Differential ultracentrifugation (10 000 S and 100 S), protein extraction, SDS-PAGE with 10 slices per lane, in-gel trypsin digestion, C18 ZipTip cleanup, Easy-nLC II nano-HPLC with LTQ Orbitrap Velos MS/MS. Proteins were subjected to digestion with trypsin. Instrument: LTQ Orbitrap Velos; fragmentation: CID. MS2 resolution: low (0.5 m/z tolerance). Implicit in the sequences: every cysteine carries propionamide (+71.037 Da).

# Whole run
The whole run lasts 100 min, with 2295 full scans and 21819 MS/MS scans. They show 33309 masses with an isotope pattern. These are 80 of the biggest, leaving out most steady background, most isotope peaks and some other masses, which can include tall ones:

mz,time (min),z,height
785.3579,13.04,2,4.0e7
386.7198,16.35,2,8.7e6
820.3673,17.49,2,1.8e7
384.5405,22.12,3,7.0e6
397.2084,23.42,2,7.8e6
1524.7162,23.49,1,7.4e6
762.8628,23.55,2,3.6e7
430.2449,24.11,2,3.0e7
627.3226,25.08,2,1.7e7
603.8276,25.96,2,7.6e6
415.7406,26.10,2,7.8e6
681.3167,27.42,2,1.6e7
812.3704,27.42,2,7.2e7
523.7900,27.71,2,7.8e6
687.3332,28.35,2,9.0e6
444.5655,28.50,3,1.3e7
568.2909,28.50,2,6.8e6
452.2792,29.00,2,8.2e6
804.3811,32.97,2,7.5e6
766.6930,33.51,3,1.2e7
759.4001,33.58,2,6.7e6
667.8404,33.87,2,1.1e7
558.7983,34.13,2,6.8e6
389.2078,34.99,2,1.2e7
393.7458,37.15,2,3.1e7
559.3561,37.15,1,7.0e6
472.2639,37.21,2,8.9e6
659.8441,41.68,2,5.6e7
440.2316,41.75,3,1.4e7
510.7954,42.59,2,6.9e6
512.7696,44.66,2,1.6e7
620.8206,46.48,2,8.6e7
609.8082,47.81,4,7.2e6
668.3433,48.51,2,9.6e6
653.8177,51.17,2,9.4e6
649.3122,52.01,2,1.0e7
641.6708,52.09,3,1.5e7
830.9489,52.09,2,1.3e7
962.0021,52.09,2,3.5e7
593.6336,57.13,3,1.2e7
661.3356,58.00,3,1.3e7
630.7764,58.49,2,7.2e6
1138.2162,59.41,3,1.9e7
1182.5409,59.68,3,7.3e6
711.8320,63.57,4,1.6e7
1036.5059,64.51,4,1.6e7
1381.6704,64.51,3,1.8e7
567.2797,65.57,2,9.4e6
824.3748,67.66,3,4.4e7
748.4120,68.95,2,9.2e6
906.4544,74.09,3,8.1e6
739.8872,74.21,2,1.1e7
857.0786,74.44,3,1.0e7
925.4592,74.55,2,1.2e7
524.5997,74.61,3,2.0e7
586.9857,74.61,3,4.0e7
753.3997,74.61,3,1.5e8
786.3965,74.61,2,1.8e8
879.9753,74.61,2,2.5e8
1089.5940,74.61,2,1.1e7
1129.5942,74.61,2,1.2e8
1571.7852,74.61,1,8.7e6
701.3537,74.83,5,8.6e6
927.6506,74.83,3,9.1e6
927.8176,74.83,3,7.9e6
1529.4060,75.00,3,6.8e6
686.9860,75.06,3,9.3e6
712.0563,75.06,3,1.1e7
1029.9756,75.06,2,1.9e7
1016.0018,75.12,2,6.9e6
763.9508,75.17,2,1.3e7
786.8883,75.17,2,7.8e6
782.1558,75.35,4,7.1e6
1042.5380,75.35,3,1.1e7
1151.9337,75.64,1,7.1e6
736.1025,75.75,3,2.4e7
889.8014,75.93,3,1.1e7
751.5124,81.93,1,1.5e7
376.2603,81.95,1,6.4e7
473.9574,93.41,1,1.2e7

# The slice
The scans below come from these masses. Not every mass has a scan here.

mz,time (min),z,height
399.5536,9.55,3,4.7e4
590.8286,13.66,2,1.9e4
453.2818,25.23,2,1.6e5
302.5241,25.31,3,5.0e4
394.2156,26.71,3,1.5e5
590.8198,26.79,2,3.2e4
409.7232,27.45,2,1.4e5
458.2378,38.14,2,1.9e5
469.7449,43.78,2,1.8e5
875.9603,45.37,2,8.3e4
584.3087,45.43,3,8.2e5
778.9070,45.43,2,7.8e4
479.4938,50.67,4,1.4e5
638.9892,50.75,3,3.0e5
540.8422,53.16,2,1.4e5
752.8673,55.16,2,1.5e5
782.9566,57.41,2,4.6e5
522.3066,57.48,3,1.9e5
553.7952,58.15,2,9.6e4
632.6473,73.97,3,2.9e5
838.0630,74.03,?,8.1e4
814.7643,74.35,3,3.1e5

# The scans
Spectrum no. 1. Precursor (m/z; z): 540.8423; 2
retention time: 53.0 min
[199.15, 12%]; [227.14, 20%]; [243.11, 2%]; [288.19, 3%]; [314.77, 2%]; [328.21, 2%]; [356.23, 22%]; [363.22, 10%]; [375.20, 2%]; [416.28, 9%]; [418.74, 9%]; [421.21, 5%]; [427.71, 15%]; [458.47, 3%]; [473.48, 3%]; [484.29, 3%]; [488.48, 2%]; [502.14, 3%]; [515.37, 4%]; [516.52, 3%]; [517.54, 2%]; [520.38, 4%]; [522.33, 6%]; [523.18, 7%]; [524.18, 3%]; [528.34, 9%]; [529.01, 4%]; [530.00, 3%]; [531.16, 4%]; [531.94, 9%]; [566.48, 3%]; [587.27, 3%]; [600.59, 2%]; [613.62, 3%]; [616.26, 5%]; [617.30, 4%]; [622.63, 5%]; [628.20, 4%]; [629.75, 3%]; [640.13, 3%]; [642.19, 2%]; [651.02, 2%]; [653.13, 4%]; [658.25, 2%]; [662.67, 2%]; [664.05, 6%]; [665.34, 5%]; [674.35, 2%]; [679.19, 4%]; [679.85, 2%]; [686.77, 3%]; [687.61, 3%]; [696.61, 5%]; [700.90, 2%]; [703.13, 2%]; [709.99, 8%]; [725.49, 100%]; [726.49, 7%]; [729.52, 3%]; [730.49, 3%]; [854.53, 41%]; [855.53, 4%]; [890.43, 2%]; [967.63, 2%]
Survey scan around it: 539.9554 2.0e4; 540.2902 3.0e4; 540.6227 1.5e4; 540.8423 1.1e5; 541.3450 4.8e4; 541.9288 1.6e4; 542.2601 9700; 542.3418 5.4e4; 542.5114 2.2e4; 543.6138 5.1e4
Proposed peptide: ILEPLVQLR (very strong, 99%)
Fragment assignments: 199.15 a2 | 227.14 b2 | 288.19 y2 | 314.77 y5++ | 328.21 a3 | 356.23 b3 | 363.22 y6++ | 416.28 y3 | 418.74 y7-H2O++ | 427.71 y7++ | 484.29 y8++ | 515.37 y4 | 531.94 parent-H2O++ | 566.48 b5 | 665.34 b6 | 725.49 y6 | 726.49 y6 13C | 854.53 y7 | 855.53 y7 13C | 967.63 y8

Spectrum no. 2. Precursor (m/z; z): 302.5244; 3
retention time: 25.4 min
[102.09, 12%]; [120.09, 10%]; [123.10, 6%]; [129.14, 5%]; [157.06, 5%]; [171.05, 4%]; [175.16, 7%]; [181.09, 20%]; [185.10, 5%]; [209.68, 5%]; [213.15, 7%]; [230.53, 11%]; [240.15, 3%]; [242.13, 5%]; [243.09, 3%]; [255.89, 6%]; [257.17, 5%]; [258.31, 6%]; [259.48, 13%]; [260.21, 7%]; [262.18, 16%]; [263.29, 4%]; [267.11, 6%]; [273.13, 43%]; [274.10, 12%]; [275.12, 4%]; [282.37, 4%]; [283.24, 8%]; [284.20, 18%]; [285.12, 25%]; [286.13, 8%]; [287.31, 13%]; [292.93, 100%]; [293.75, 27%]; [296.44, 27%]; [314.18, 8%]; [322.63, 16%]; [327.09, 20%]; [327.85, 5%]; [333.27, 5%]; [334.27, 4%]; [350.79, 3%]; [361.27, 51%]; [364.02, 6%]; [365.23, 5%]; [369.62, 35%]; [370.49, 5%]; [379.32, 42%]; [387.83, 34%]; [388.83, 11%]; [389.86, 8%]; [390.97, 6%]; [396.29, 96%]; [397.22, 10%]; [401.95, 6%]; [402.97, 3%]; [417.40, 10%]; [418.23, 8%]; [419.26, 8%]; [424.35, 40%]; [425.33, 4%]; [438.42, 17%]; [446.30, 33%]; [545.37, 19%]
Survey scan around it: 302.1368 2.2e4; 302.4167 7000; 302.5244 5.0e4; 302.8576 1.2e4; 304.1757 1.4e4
Proposed peptide: KFGIVVSR (very strong, 99%)
Fragment assignments: 120.09 immonium F | 175.16 y1 | 181.09 y3++ | 230.53 y4++ | 262.18 y2 | 273.13 b5++ | 287.31 y5++ | 322.63 b6++ | 333.27 b3 | 361.27 y3 | 446.30 b4 | 545.37 b5

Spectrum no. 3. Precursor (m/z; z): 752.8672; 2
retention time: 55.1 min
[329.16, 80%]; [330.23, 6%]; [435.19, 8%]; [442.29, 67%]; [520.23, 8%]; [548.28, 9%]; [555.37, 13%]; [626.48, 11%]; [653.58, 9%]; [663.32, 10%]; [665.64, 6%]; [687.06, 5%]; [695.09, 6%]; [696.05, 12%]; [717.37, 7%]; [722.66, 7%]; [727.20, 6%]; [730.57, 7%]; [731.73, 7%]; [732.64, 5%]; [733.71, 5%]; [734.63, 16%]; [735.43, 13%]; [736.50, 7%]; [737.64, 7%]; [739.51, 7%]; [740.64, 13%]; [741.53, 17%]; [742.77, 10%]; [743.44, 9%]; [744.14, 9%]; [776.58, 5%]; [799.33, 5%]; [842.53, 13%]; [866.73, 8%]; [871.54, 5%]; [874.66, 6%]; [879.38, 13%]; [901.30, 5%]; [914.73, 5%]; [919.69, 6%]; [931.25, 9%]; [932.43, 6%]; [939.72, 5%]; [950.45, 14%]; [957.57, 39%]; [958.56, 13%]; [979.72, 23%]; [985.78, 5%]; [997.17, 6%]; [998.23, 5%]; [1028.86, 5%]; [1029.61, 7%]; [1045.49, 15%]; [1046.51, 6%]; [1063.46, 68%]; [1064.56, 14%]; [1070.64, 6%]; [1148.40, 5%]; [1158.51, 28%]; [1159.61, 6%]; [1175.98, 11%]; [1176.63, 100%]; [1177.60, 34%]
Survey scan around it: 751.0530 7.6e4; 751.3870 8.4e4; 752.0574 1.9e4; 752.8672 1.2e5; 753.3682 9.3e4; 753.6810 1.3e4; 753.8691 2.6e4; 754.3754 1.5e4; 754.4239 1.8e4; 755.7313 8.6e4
Proposed peptide: FGDDIDTDAIIPGR (very strong, 99%)
Fragment assignments: 329.16 y3 | 435.19 b4 | 442.29 y4 | 520.23 a5 | 548.28 b5 | 555.37 y5 | 626.48 y6 | 663.32 b6 | 741.53 y7 | 744.14 parent-H2O++ | 842.53 y8 | 879.38 b8 | 950.45 b9 | 957.57 y9 | 958.56 y9 13C | 1045.49 b10-H2O | 1046.51 b10-H2O 13C | 1063.46 b10 | 1064.56 b10 13C | 1070.64 y10 | 1158.51 b11-H2O | 1159.61 b11-H2O 13C | 1176.63 b11 | 1177.60 b11 13C

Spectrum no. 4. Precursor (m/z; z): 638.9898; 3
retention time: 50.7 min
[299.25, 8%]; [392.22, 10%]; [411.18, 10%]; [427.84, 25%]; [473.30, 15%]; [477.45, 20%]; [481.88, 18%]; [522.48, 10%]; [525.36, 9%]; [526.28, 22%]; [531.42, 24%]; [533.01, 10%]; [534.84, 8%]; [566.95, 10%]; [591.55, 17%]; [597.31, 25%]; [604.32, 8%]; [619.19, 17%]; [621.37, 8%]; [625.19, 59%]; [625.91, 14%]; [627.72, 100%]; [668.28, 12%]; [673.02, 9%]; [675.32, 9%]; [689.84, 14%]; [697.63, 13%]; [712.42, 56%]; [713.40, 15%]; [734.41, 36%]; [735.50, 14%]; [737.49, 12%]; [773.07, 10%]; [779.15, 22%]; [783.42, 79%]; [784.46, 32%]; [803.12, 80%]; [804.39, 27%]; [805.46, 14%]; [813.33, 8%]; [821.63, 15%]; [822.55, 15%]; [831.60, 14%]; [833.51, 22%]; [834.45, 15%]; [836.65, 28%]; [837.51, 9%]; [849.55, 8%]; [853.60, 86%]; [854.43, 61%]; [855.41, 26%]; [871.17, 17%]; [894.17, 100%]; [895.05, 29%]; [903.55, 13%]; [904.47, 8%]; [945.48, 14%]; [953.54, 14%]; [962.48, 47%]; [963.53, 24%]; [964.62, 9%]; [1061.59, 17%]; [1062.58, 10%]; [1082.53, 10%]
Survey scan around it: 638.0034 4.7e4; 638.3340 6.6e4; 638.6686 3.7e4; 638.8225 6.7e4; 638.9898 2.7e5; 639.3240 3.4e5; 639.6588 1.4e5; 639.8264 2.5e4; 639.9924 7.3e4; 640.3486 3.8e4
Proposed peptide: KDDYLVVEVAADADHVR (very strong, 99%)
Fragment assignments: 299.25 y5++ | 392.22 y7++ | 411.18 y3 | 427.84 y8++ or y12+++ | 477.45 y9++ | 481.88 b8++ | 526.28 y4 | 531.42 b9++ | 566.95 b10++ | 591.55 y11++ | 597.31 y5 | 697.63 y13++ | 712.42 y6 | 713.40 y6 13C | 734.41 b6 | 735.50 b6 13C | 779.15 y14++ | 783.42 y7 | 784.46 y7 13C | 821.63 b15++ | 833.51 b7 | 834.45 b7 13C | 836.65 y15++ | 871.17 b16++ | 894.17 y16++ | 953.54 y9 | 962.48 b8 | 963.53 b8 13C | 1061.59 b9 | 1062.58 b9 13C | 1082.53 y10

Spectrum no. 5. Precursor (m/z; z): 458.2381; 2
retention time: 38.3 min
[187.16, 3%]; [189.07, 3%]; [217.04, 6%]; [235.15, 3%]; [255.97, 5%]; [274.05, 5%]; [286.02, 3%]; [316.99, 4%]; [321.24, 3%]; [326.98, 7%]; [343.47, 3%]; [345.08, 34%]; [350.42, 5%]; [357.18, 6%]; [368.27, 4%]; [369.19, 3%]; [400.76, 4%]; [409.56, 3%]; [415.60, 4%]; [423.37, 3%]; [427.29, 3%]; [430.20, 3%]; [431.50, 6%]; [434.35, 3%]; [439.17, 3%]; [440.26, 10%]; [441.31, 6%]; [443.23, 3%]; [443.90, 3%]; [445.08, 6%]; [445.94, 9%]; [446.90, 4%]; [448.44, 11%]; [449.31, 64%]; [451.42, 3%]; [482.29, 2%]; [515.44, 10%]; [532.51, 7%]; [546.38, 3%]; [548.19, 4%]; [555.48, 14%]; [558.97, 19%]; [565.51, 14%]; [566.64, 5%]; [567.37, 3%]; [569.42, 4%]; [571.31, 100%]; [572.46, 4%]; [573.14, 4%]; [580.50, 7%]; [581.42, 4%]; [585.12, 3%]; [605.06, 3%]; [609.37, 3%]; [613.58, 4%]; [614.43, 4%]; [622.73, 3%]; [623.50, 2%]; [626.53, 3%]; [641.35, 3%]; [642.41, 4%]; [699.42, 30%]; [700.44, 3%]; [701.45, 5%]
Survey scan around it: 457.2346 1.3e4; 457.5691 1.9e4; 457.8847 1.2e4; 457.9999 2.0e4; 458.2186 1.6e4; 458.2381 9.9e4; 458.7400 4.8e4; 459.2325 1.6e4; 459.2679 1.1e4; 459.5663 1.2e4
Proposed peptide: DTGAPLWR (very strong, 98%)
Fragment assignments: 189.07 a2 | 217.04 b2 | 255.97 b3-H2O | 274.05 b3 | 345.08 b4 | 449.31 parent-H2O++ | 571.31 y4 | 572.46 y4 13C | 642.41 y5 | 699.42 y6 | 700.44 y6 13C

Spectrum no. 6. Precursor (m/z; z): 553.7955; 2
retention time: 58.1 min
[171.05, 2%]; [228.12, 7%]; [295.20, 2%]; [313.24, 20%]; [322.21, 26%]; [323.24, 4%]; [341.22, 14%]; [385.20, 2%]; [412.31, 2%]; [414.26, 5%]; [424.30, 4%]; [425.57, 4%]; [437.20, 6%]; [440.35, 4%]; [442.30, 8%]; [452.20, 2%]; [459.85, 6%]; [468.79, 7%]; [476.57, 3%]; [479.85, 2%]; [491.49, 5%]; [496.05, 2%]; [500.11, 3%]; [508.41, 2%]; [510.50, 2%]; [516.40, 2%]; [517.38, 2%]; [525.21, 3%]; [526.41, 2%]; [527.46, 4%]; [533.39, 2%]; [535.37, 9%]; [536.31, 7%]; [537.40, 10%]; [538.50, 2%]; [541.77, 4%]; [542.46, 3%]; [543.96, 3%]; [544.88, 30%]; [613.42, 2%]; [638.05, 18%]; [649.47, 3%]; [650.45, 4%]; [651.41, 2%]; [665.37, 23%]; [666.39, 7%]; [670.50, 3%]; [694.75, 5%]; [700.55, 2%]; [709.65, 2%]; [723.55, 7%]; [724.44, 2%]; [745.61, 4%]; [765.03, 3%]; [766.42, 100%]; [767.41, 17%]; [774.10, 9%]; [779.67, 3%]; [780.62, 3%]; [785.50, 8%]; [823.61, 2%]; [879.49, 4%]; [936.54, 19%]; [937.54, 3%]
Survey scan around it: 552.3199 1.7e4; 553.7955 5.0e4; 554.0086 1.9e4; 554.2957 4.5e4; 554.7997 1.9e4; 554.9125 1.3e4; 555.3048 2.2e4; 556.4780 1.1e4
Proposed peptide: GLGITIDDFR (very strong, 99%)
Fragment assignments: 171.05 b2 | 228.12 b3 | 313.24 a4 | 322.21 y2 | 341.22 b4 | 414.26 a5 | 424.30 b5-H2O | 437.20 y3 | 442.30 b5 | 468.79 y8++ | 537.40 b6-H2O | 538.50 b6-H2O 13C | 544.88 parent-H2O++ | 665.37 y5 | 666.39 y5 13C | 670.50 b7 | 766.42 y6 | 785.50 b8 | 879.49 y7 | 936.54 y8 | 937.54 y8 13C

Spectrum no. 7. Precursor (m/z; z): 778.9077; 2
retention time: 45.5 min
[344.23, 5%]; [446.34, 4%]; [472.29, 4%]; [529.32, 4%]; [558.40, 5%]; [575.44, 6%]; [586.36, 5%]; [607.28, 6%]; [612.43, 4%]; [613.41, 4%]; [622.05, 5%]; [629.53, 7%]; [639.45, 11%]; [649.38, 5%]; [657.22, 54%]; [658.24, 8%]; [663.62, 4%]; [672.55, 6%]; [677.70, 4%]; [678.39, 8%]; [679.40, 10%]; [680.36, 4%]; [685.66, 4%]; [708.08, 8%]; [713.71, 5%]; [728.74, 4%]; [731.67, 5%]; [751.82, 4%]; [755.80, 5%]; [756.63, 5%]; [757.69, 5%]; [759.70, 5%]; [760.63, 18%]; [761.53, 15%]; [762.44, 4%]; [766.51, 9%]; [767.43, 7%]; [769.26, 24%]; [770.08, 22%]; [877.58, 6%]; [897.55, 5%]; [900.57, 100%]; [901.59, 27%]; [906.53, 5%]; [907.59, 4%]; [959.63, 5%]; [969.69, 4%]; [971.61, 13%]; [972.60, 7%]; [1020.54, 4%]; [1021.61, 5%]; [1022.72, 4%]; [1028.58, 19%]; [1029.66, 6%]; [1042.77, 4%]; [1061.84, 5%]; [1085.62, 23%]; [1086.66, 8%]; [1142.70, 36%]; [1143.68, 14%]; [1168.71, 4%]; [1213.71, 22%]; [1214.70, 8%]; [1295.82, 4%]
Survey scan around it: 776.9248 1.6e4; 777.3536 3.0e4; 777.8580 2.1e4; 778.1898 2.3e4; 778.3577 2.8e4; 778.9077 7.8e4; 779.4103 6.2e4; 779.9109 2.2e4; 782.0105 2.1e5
Proposed peptide: MLVAGGGAPEVELASR (very strong, 99%)
Fragment assignments: 344.23 b3 | 446.34 y4 | 472.29 b5 | 529.32 b6 | 575.44 y5 | 586.36 b7 | 639.45 b8-H2O | 657.22 y14++ | 900.57 y8 | 901.59 y8 13C | 971.61 y9 | 972.60 y9 13C | 1028.58 y10 | 1029.66 y10 13C | 1085.62 y11 | 1086.66 y11 13C | 1142.70 y12 | 1143.68 y12 13C | 1213.71 y13 | 1214.70 y13 13C

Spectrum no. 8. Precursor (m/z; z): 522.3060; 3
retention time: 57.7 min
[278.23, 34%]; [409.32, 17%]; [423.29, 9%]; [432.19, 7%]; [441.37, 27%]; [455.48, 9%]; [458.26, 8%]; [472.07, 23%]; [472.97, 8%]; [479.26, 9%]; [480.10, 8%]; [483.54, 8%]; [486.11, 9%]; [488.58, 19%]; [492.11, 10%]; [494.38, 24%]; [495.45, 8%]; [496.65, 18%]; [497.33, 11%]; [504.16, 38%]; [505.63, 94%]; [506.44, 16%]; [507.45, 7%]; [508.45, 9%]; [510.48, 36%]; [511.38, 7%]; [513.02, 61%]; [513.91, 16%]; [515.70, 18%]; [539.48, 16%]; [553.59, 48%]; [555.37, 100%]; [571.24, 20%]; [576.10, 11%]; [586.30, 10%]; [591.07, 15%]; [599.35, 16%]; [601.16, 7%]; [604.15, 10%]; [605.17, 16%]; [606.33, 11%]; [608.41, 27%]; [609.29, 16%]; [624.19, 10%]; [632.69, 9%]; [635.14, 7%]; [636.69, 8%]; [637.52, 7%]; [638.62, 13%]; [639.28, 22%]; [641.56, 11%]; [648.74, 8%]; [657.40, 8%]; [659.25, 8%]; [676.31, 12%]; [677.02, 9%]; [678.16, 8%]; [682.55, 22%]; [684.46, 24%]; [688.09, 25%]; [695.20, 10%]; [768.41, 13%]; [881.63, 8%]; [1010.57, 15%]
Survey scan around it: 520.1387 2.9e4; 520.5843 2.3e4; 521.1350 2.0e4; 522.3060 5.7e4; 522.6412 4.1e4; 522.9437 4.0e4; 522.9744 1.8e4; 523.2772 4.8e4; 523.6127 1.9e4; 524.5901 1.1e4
Proposed peptide: QVVLVDNLEPAVIR (strong, 90%)
Fragment assignments: 278.23 y5++ | 423.29 b4-NH3 | 432.19 b8-H2O++ | 441.37 b8++ or y4-NH3 | 458.26 y4 | 505.63 b9++ | 539.48 b5 | 555.37 y5 | 639.28 b12++ | 684.46 y6 | 768.41 b7 | 881.63 b8 | 1010.57 b9

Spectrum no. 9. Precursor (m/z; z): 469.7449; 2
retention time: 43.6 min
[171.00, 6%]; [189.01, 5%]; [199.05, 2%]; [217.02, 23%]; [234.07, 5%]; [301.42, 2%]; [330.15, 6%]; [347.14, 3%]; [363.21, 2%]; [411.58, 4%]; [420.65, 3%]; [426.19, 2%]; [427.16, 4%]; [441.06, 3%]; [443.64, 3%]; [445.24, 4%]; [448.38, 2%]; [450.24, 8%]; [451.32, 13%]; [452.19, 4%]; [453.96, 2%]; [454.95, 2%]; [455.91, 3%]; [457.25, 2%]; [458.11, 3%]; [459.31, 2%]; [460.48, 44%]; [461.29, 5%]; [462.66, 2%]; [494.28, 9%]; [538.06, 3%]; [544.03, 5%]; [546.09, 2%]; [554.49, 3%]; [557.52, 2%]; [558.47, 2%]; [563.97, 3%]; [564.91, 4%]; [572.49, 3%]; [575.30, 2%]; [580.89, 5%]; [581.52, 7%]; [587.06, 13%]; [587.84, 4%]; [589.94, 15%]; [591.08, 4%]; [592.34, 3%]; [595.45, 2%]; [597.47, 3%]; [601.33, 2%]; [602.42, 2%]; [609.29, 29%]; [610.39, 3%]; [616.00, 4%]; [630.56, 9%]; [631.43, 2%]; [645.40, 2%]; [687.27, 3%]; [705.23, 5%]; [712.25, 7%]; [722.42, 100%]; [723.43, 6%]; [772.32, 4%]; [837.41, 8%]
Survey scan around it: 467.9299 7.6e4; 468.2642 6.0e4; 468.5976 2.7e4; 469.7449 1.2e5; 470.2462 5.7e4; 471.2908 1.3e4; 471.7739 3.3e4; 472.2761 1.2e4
Proposed peptide: TDLDFISK (very strong, 99%)
Fragment assignments: 189.01 a2 | 199.05 b2-H2O | 217.02 b2 | 234.07 y2 | 347.14 y3 | 427.16 b4-H2O | 445.24 b4 | 460.48 parent-H2O++ | 494.28 y4 | 609.29 y5 | 610.39 y5 13C | 687.27 b6-H2O | 705.23 b6 | 722.42 y6 | 723.43 y6 13C | 837.41 y7

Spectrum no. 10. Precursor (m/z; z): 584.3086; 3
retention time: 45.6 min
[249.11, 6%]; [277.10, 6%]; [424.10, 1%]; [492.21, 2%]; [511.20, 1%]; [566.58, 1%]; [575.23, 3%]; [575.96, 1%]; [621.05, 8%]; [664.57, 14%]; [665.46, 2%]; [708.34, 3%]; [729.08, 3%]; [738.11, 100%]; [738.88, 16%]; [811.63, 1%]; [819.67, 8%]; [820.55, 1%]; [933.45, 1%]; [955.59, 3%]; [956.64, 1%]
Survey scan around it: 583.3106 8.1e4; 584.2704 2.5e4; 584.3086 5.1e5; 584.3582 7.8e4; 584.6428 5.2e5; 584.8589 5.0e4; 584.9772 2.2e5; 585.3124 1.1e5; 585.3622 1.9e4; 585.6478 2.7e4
Proposed peptide: LYFSGAIEVAPDKQGR (strong, 90%)
Fragment assignments: 249.11 a2 | 277.10 b2 | 511.20 b4 | 575.23 b11++ | 621.05 y12++ | 664.57 y13++ | 729.08 y14-H2O++ | 738.11 y14++ | 819.67 y15++

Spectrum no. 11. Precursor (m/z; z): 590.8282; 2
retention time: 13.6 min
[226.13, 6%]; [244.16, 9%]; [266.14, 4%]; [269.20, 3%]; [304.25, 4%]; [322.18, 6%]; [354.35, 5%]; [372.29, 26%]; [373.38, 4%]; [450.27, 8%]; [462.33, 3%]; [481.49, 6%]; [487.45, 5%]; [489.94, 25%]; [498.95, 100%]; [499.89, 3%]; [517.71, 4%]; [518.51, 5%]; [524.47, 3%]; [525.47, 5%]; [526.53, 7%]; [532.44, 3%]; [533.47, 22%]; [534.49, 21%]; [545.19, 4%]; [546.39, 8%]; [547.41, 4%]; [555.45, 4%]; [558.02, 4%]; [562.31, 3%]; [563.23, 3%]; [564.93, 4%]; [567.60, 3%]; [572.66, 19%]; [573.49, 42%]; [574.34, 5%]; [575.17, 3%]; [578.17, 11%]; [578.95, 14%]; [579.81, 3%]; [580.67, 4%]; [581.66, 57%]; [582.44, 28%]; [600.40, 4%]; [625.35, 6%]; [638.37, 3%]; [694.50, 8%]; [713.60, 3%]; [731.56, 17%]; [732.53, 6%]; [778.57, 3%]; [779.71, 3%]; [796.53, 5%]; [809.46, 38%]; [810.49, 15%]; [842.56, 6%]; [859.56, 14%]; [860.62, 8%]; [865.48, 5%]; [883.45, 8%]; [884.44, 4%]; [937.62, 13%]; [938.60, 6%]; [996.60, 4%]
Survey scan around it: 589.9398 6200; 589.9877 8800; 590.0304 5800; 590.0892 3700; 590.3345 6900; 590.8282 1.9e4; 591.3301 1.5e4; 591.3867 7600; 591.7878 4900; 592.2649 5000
Proposed peptide: LAHQMLDKPK (very strong, 99%)
Fragment assignments: 244.16 y2 | 304.25 b3-H2O | 322.18 b3 | 354.35 y3-H2O | 372.29 y3 | 373.38 y3 13C | 450.27 b4 | 487.45 y4 | 489.94 y8-H2O++ | 498.95 y8++ | 581.66 parent-H2O++ | 600.40 y5 | 694.50 b6 | 731.56 y6 | 732.53 y6 13C | 809.46 b7 | 810.49 b7 13C | 842.56 y7-NH3 | 859.56 y7 | 860.62 y7 13C | 937.62 b8 | 938.60 b8 13C | 996.60 y8

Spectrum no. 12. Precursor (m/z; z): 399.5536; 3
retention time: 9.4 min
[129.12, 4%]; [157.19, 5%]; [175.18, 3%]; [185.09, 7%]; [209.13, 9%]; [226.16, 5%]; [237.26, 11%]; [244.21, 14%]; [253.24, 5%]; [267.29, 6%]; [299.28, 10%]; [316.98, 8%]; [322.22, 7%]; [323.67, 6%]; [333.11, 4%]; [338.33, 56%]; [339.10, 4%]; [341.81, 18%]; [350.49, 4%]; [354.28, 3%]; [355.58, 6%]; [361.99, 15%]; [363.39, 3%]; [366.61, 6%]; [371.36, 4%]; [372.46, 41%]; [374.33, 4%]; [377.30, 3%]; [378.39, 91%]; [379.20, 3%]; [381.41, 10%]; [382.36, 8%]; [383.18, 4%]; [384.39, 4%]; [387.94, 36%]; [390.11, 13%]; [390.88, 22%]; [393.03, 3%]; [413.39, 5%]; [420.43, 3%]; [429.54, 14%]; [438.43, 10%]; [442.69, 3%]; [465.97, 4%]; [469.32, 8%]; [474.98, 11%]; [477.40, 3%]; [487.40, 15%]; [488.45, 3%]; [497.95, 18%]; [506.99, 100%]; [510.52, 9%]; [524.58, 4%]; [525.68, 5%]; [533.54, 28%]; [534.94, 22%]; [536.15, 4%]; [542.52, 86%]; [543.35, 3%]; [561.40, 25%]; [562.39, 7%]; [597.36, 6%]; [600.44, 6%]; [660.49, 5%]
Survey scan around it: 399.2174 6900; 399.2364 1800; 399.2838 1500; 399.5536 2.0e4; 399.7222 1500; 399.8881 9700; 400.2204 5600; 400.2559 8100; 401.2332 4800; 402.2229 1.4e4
Against scan 11, this peptide measures about 16.00 Da heavier. Shared peaks include that scan's b3, y2, y3, y4 and y5. Moved by the same mass, divided by the ion's charge: that scan's y8++ to 506.99.
Proposed peptide: LAHQM(+15.99)LDKPK (very strong, 99%)
Fragment assignments: 157.19 a2 | 185.09 b2 | 244.21 y2 | 299.28 b5++ | 322.22 b3 | 338.33 y8+++ | 361.99 y9+++ | 372.46 y3 | 374.33 y6++ | 429.54 y7-H2O++ | 438.43 y7++ | 487.40 y4 | 488.45 y4 13C | 497.95 y8-H2O++ | 506.99 y8++ | 533.54 y9-H2O++ | 542.52 y9++ | 597.36 b5 | 600.44 y5

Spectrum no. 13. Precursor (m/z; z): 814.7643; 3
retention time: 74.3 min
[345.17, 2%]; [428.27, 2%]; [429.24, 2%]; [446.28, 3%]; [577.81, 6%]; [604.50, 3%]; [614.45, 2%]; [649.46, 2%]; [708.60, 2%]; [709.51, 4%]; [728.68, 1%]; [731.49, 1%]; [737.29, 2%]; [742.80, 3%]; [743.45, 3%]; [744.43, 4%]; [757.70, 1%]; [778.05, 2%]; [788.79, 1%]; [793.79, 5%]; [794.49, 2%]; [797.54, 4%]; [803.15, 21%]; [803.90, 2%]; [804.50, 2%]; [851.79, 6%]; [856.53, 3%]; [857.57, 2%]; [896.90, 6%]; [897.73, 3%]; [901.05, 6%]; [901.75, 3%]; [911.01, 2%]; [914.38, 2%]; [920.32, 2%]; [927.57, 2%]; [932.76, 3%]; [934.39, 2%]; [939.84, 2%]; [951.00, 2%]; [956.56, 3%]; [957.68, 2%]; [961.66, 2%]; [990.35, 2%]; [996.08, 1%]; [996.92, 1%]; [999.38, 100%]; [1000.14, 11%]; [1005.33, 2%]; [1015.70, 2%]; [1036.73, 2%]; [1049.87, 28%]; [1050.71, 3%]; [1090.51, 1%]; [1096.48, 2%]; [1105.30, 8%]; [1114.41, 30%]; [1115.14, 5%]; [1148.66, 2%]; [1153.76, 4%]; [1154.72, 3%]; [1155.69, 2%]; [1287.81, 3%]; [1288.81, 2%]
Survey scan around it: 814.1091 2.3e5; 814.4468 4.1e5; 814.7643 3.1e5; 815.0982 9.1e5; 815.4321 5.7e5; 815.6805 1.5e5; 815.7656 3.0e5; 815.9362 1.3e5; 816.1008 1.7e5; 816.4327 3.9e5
Proposed peptide: TNETPVVFHPIGAFGASLGLWTK (very strong, 99%)
Fragment assignments: 345.17 b3 | 446.28 b4 | 709.51 y14++ | 778.05 y15++ | 804.50 y7 | 851.79 y16++ | 901.05 y17++ | 999.38 y19++ | 1005.33 b20++ | 1049.87 y20++ | 1105.30 y21-H2O++ | 1114.41 y21++ | 1148.66 b22++

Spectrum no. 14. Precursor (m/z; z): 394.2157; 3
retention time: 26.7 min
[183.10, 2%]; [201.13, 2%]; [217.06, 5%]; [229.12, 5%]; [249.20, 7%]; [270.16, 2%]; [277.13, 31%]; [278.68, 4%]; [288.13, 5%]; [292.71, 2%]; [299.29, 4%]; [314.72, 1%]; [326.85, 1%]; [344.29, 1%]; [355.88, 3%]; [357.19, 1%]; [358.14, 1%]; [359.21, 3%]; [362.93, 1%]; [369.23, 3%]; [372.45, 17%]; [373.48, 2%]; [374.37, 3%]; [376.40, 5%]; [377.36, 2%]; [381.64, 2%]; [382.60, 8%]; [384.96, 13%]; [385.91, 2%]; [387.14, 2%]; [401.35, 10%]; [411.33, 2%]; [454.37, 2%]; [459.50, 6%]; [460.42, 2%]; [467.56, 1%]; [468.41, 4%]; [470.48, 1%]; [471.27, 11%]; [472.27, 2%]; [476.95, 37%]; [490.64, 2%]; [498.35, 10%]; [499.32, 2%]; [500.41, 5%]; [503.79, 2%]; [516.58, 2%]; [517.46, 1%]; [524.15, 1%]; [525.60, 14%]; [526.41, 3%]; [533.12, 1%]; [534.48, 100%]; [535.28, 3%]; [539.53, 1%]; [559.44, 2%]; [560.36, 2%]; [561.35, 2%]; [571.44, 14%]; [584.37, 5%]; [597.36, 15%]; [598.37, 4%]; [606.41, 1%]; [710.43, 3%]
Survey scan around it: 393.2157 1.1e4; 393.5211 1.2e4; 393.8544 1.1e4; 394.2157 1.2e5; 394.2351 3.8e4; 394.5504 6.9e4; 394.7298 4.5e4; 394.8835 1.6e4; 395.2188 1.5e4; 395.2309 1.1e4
Proposed peptide: IDNQIVDHVK (very strong, 99%)
Fragment assignments: 201.13 a2 | 229.12 b2 | 299.29 y5++ | 355.88 y6++ | 471.27 b4 | 472.27 b4 13C | 476.95 y8++ | 498.35 y4 | 499.32 y4 13C | 534.48 y9++ | 584.37 b5 | 597.36 y5 | 598.37 y5 13C | 710.43 y6

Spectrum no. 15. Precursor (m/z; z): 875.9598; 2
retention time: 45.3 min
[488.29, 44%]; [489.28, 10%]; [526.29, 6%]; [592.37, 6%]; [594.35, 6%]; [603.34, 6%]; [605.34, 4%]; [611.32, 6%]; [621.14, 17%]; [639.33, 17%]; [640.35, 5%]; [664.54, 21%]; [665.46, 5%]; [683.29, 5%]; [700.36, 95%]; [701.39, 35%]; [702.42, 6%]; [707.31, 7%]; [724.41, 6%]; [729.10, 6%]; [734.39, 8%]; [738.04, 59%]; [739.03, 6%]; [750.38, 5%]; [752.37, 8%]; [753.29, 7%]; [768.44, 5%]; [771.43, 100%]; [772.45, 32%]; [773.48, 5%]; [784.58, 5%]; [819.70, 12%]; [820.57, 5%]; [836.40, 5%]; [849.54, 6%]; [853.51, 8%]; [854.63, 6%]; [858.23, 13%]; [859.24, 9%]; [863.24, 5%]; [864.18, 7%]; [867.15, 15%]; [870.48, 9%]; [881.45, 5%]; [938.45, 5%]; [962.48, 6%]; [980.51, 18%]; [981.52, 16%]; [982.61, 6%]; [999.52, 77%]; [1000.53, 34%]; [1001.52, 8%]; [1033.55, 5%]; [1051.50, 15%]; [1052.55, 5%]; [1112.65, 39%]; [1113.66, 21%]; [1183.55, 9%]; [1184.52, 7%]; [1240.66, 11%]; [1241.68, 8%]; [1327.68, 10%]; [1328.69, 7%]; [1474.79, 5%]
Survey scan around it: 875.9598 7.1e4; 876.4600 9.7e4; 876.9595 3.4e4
The same neutral mass as scan 10, at another charge and at about the same time. The peaks in common include scan 10's y13++, y14++ and y15++.
Proposed peptide: LYFSGAIEVAPDKQGR (very strong, 99%)
Fragment assignments: 488.29 y4 | 489.28 y4 13C | 592.37 y11++ | 603.34 y5 | 611.32 a6 | 621.14 y12++ or b6-H2O | 639.33 b6 | 640.35 b6 13C | 664.54 y13++ | 683.29 y6-NH3 | 700.36 y6 | 701.39 y6 13C | 724.41 a7 | 734.39 b7-H2O | 738.04 y14++ | 752.37 b7 | 771.43 y7 | 772.45 y7 13C | 819.70 y15++ | 853.51 y8-NH3 or a8 | 867.15 parent-H2O++ | 870.48 y8 | 881.45 b8 | 962.48 b9-H2O | 980.51 b9 | 999.52 y9 | 1000.53 y9 13C | 1033.55 b10-H2O | 1051.50 b10 | 1052.55 b10 13C | 1112.65 y10 | 1113.66 y10 13C | 1183.55 y11 | 1184.52 y11 13C | 1240.66 y12 | 1241.68 y12 13C | 1327.68 y13 | 1328.69 y13 13C | 1474.79 y14

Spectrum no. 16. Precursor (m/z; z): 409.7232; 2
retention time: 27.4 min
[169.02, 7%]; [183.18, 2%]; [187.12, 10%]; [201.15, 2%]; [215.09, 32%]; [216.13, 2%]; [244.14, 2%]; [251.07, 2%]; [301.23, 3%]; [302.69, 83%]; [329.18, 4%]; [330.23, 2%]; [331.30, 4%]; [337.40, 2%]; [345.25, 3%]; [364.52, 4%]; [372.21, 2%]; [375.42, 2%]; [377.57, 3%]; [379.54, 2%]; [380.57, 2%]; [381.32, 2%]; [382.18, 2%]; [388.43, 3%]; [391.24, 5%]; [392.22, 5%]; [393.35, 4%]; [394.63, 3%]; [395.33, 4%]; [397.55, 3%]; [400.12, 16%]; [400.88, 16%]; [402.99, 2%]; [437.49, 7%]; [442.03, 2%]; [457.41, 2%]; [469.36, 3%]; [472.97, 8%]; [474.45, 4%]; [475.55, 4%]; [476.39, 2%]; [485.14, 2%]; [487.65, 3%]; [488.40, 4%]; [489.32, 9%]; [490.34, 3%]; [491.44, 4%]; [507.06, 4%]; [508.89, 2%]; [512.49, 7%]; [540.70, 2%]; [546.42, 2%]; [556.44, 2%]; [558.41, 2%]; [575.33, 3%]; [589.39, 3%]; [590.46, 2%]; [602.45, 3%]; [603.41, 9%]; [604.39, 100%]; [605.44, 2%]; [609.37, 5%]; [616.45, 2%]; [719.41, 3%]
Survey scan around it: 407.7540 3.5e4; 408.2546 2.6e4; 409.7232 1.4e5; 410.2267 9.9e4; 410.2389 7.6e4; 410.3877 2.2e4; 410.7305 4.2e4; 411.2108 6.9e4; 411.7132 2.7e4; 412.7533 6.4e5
Proposed peptide: unknown

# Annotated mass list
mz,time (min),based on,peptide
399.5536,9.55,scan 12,LAHQM(+15.99)LDKPK
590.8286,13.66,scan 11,LAHQMLDKPK
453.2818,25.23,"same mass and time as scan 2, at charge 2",KFGIVVSR
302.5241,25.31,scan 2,KFGIVVSR
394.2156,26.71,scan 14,IDNQIVDHVK
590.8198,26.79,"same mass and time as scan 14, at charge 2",IDNQIVDHVK
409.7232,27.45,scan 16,unknown
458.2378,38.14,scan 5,DTGAPLWR
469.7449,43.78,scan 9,TDLDFISK
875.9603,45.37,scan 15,LYFSGAIEVAPDKQGR
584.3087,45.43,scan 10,LYFSGAIEVAPDKQGR
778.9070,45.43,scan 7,MLVAGGGAPEVELASR
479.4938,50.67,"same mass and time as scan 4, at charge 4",KDDYLVVEVAADADHVR
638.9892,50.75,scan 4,KDDYLVVEVAADADHVR
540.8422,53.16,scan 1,ILEPLVQLR
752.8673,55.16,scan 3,FGDDIDTDAIIPGR
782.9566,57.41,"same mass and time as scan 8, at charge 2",QVVLVDNLEPAVIR
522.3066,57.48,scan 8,QVVLVDNLEPAVIR
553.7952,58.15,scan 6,GLGITIDDFR
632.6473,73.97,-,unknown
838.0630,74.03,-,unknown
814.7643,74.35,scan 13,TNETPVVFHPIGAFGASLGLWTK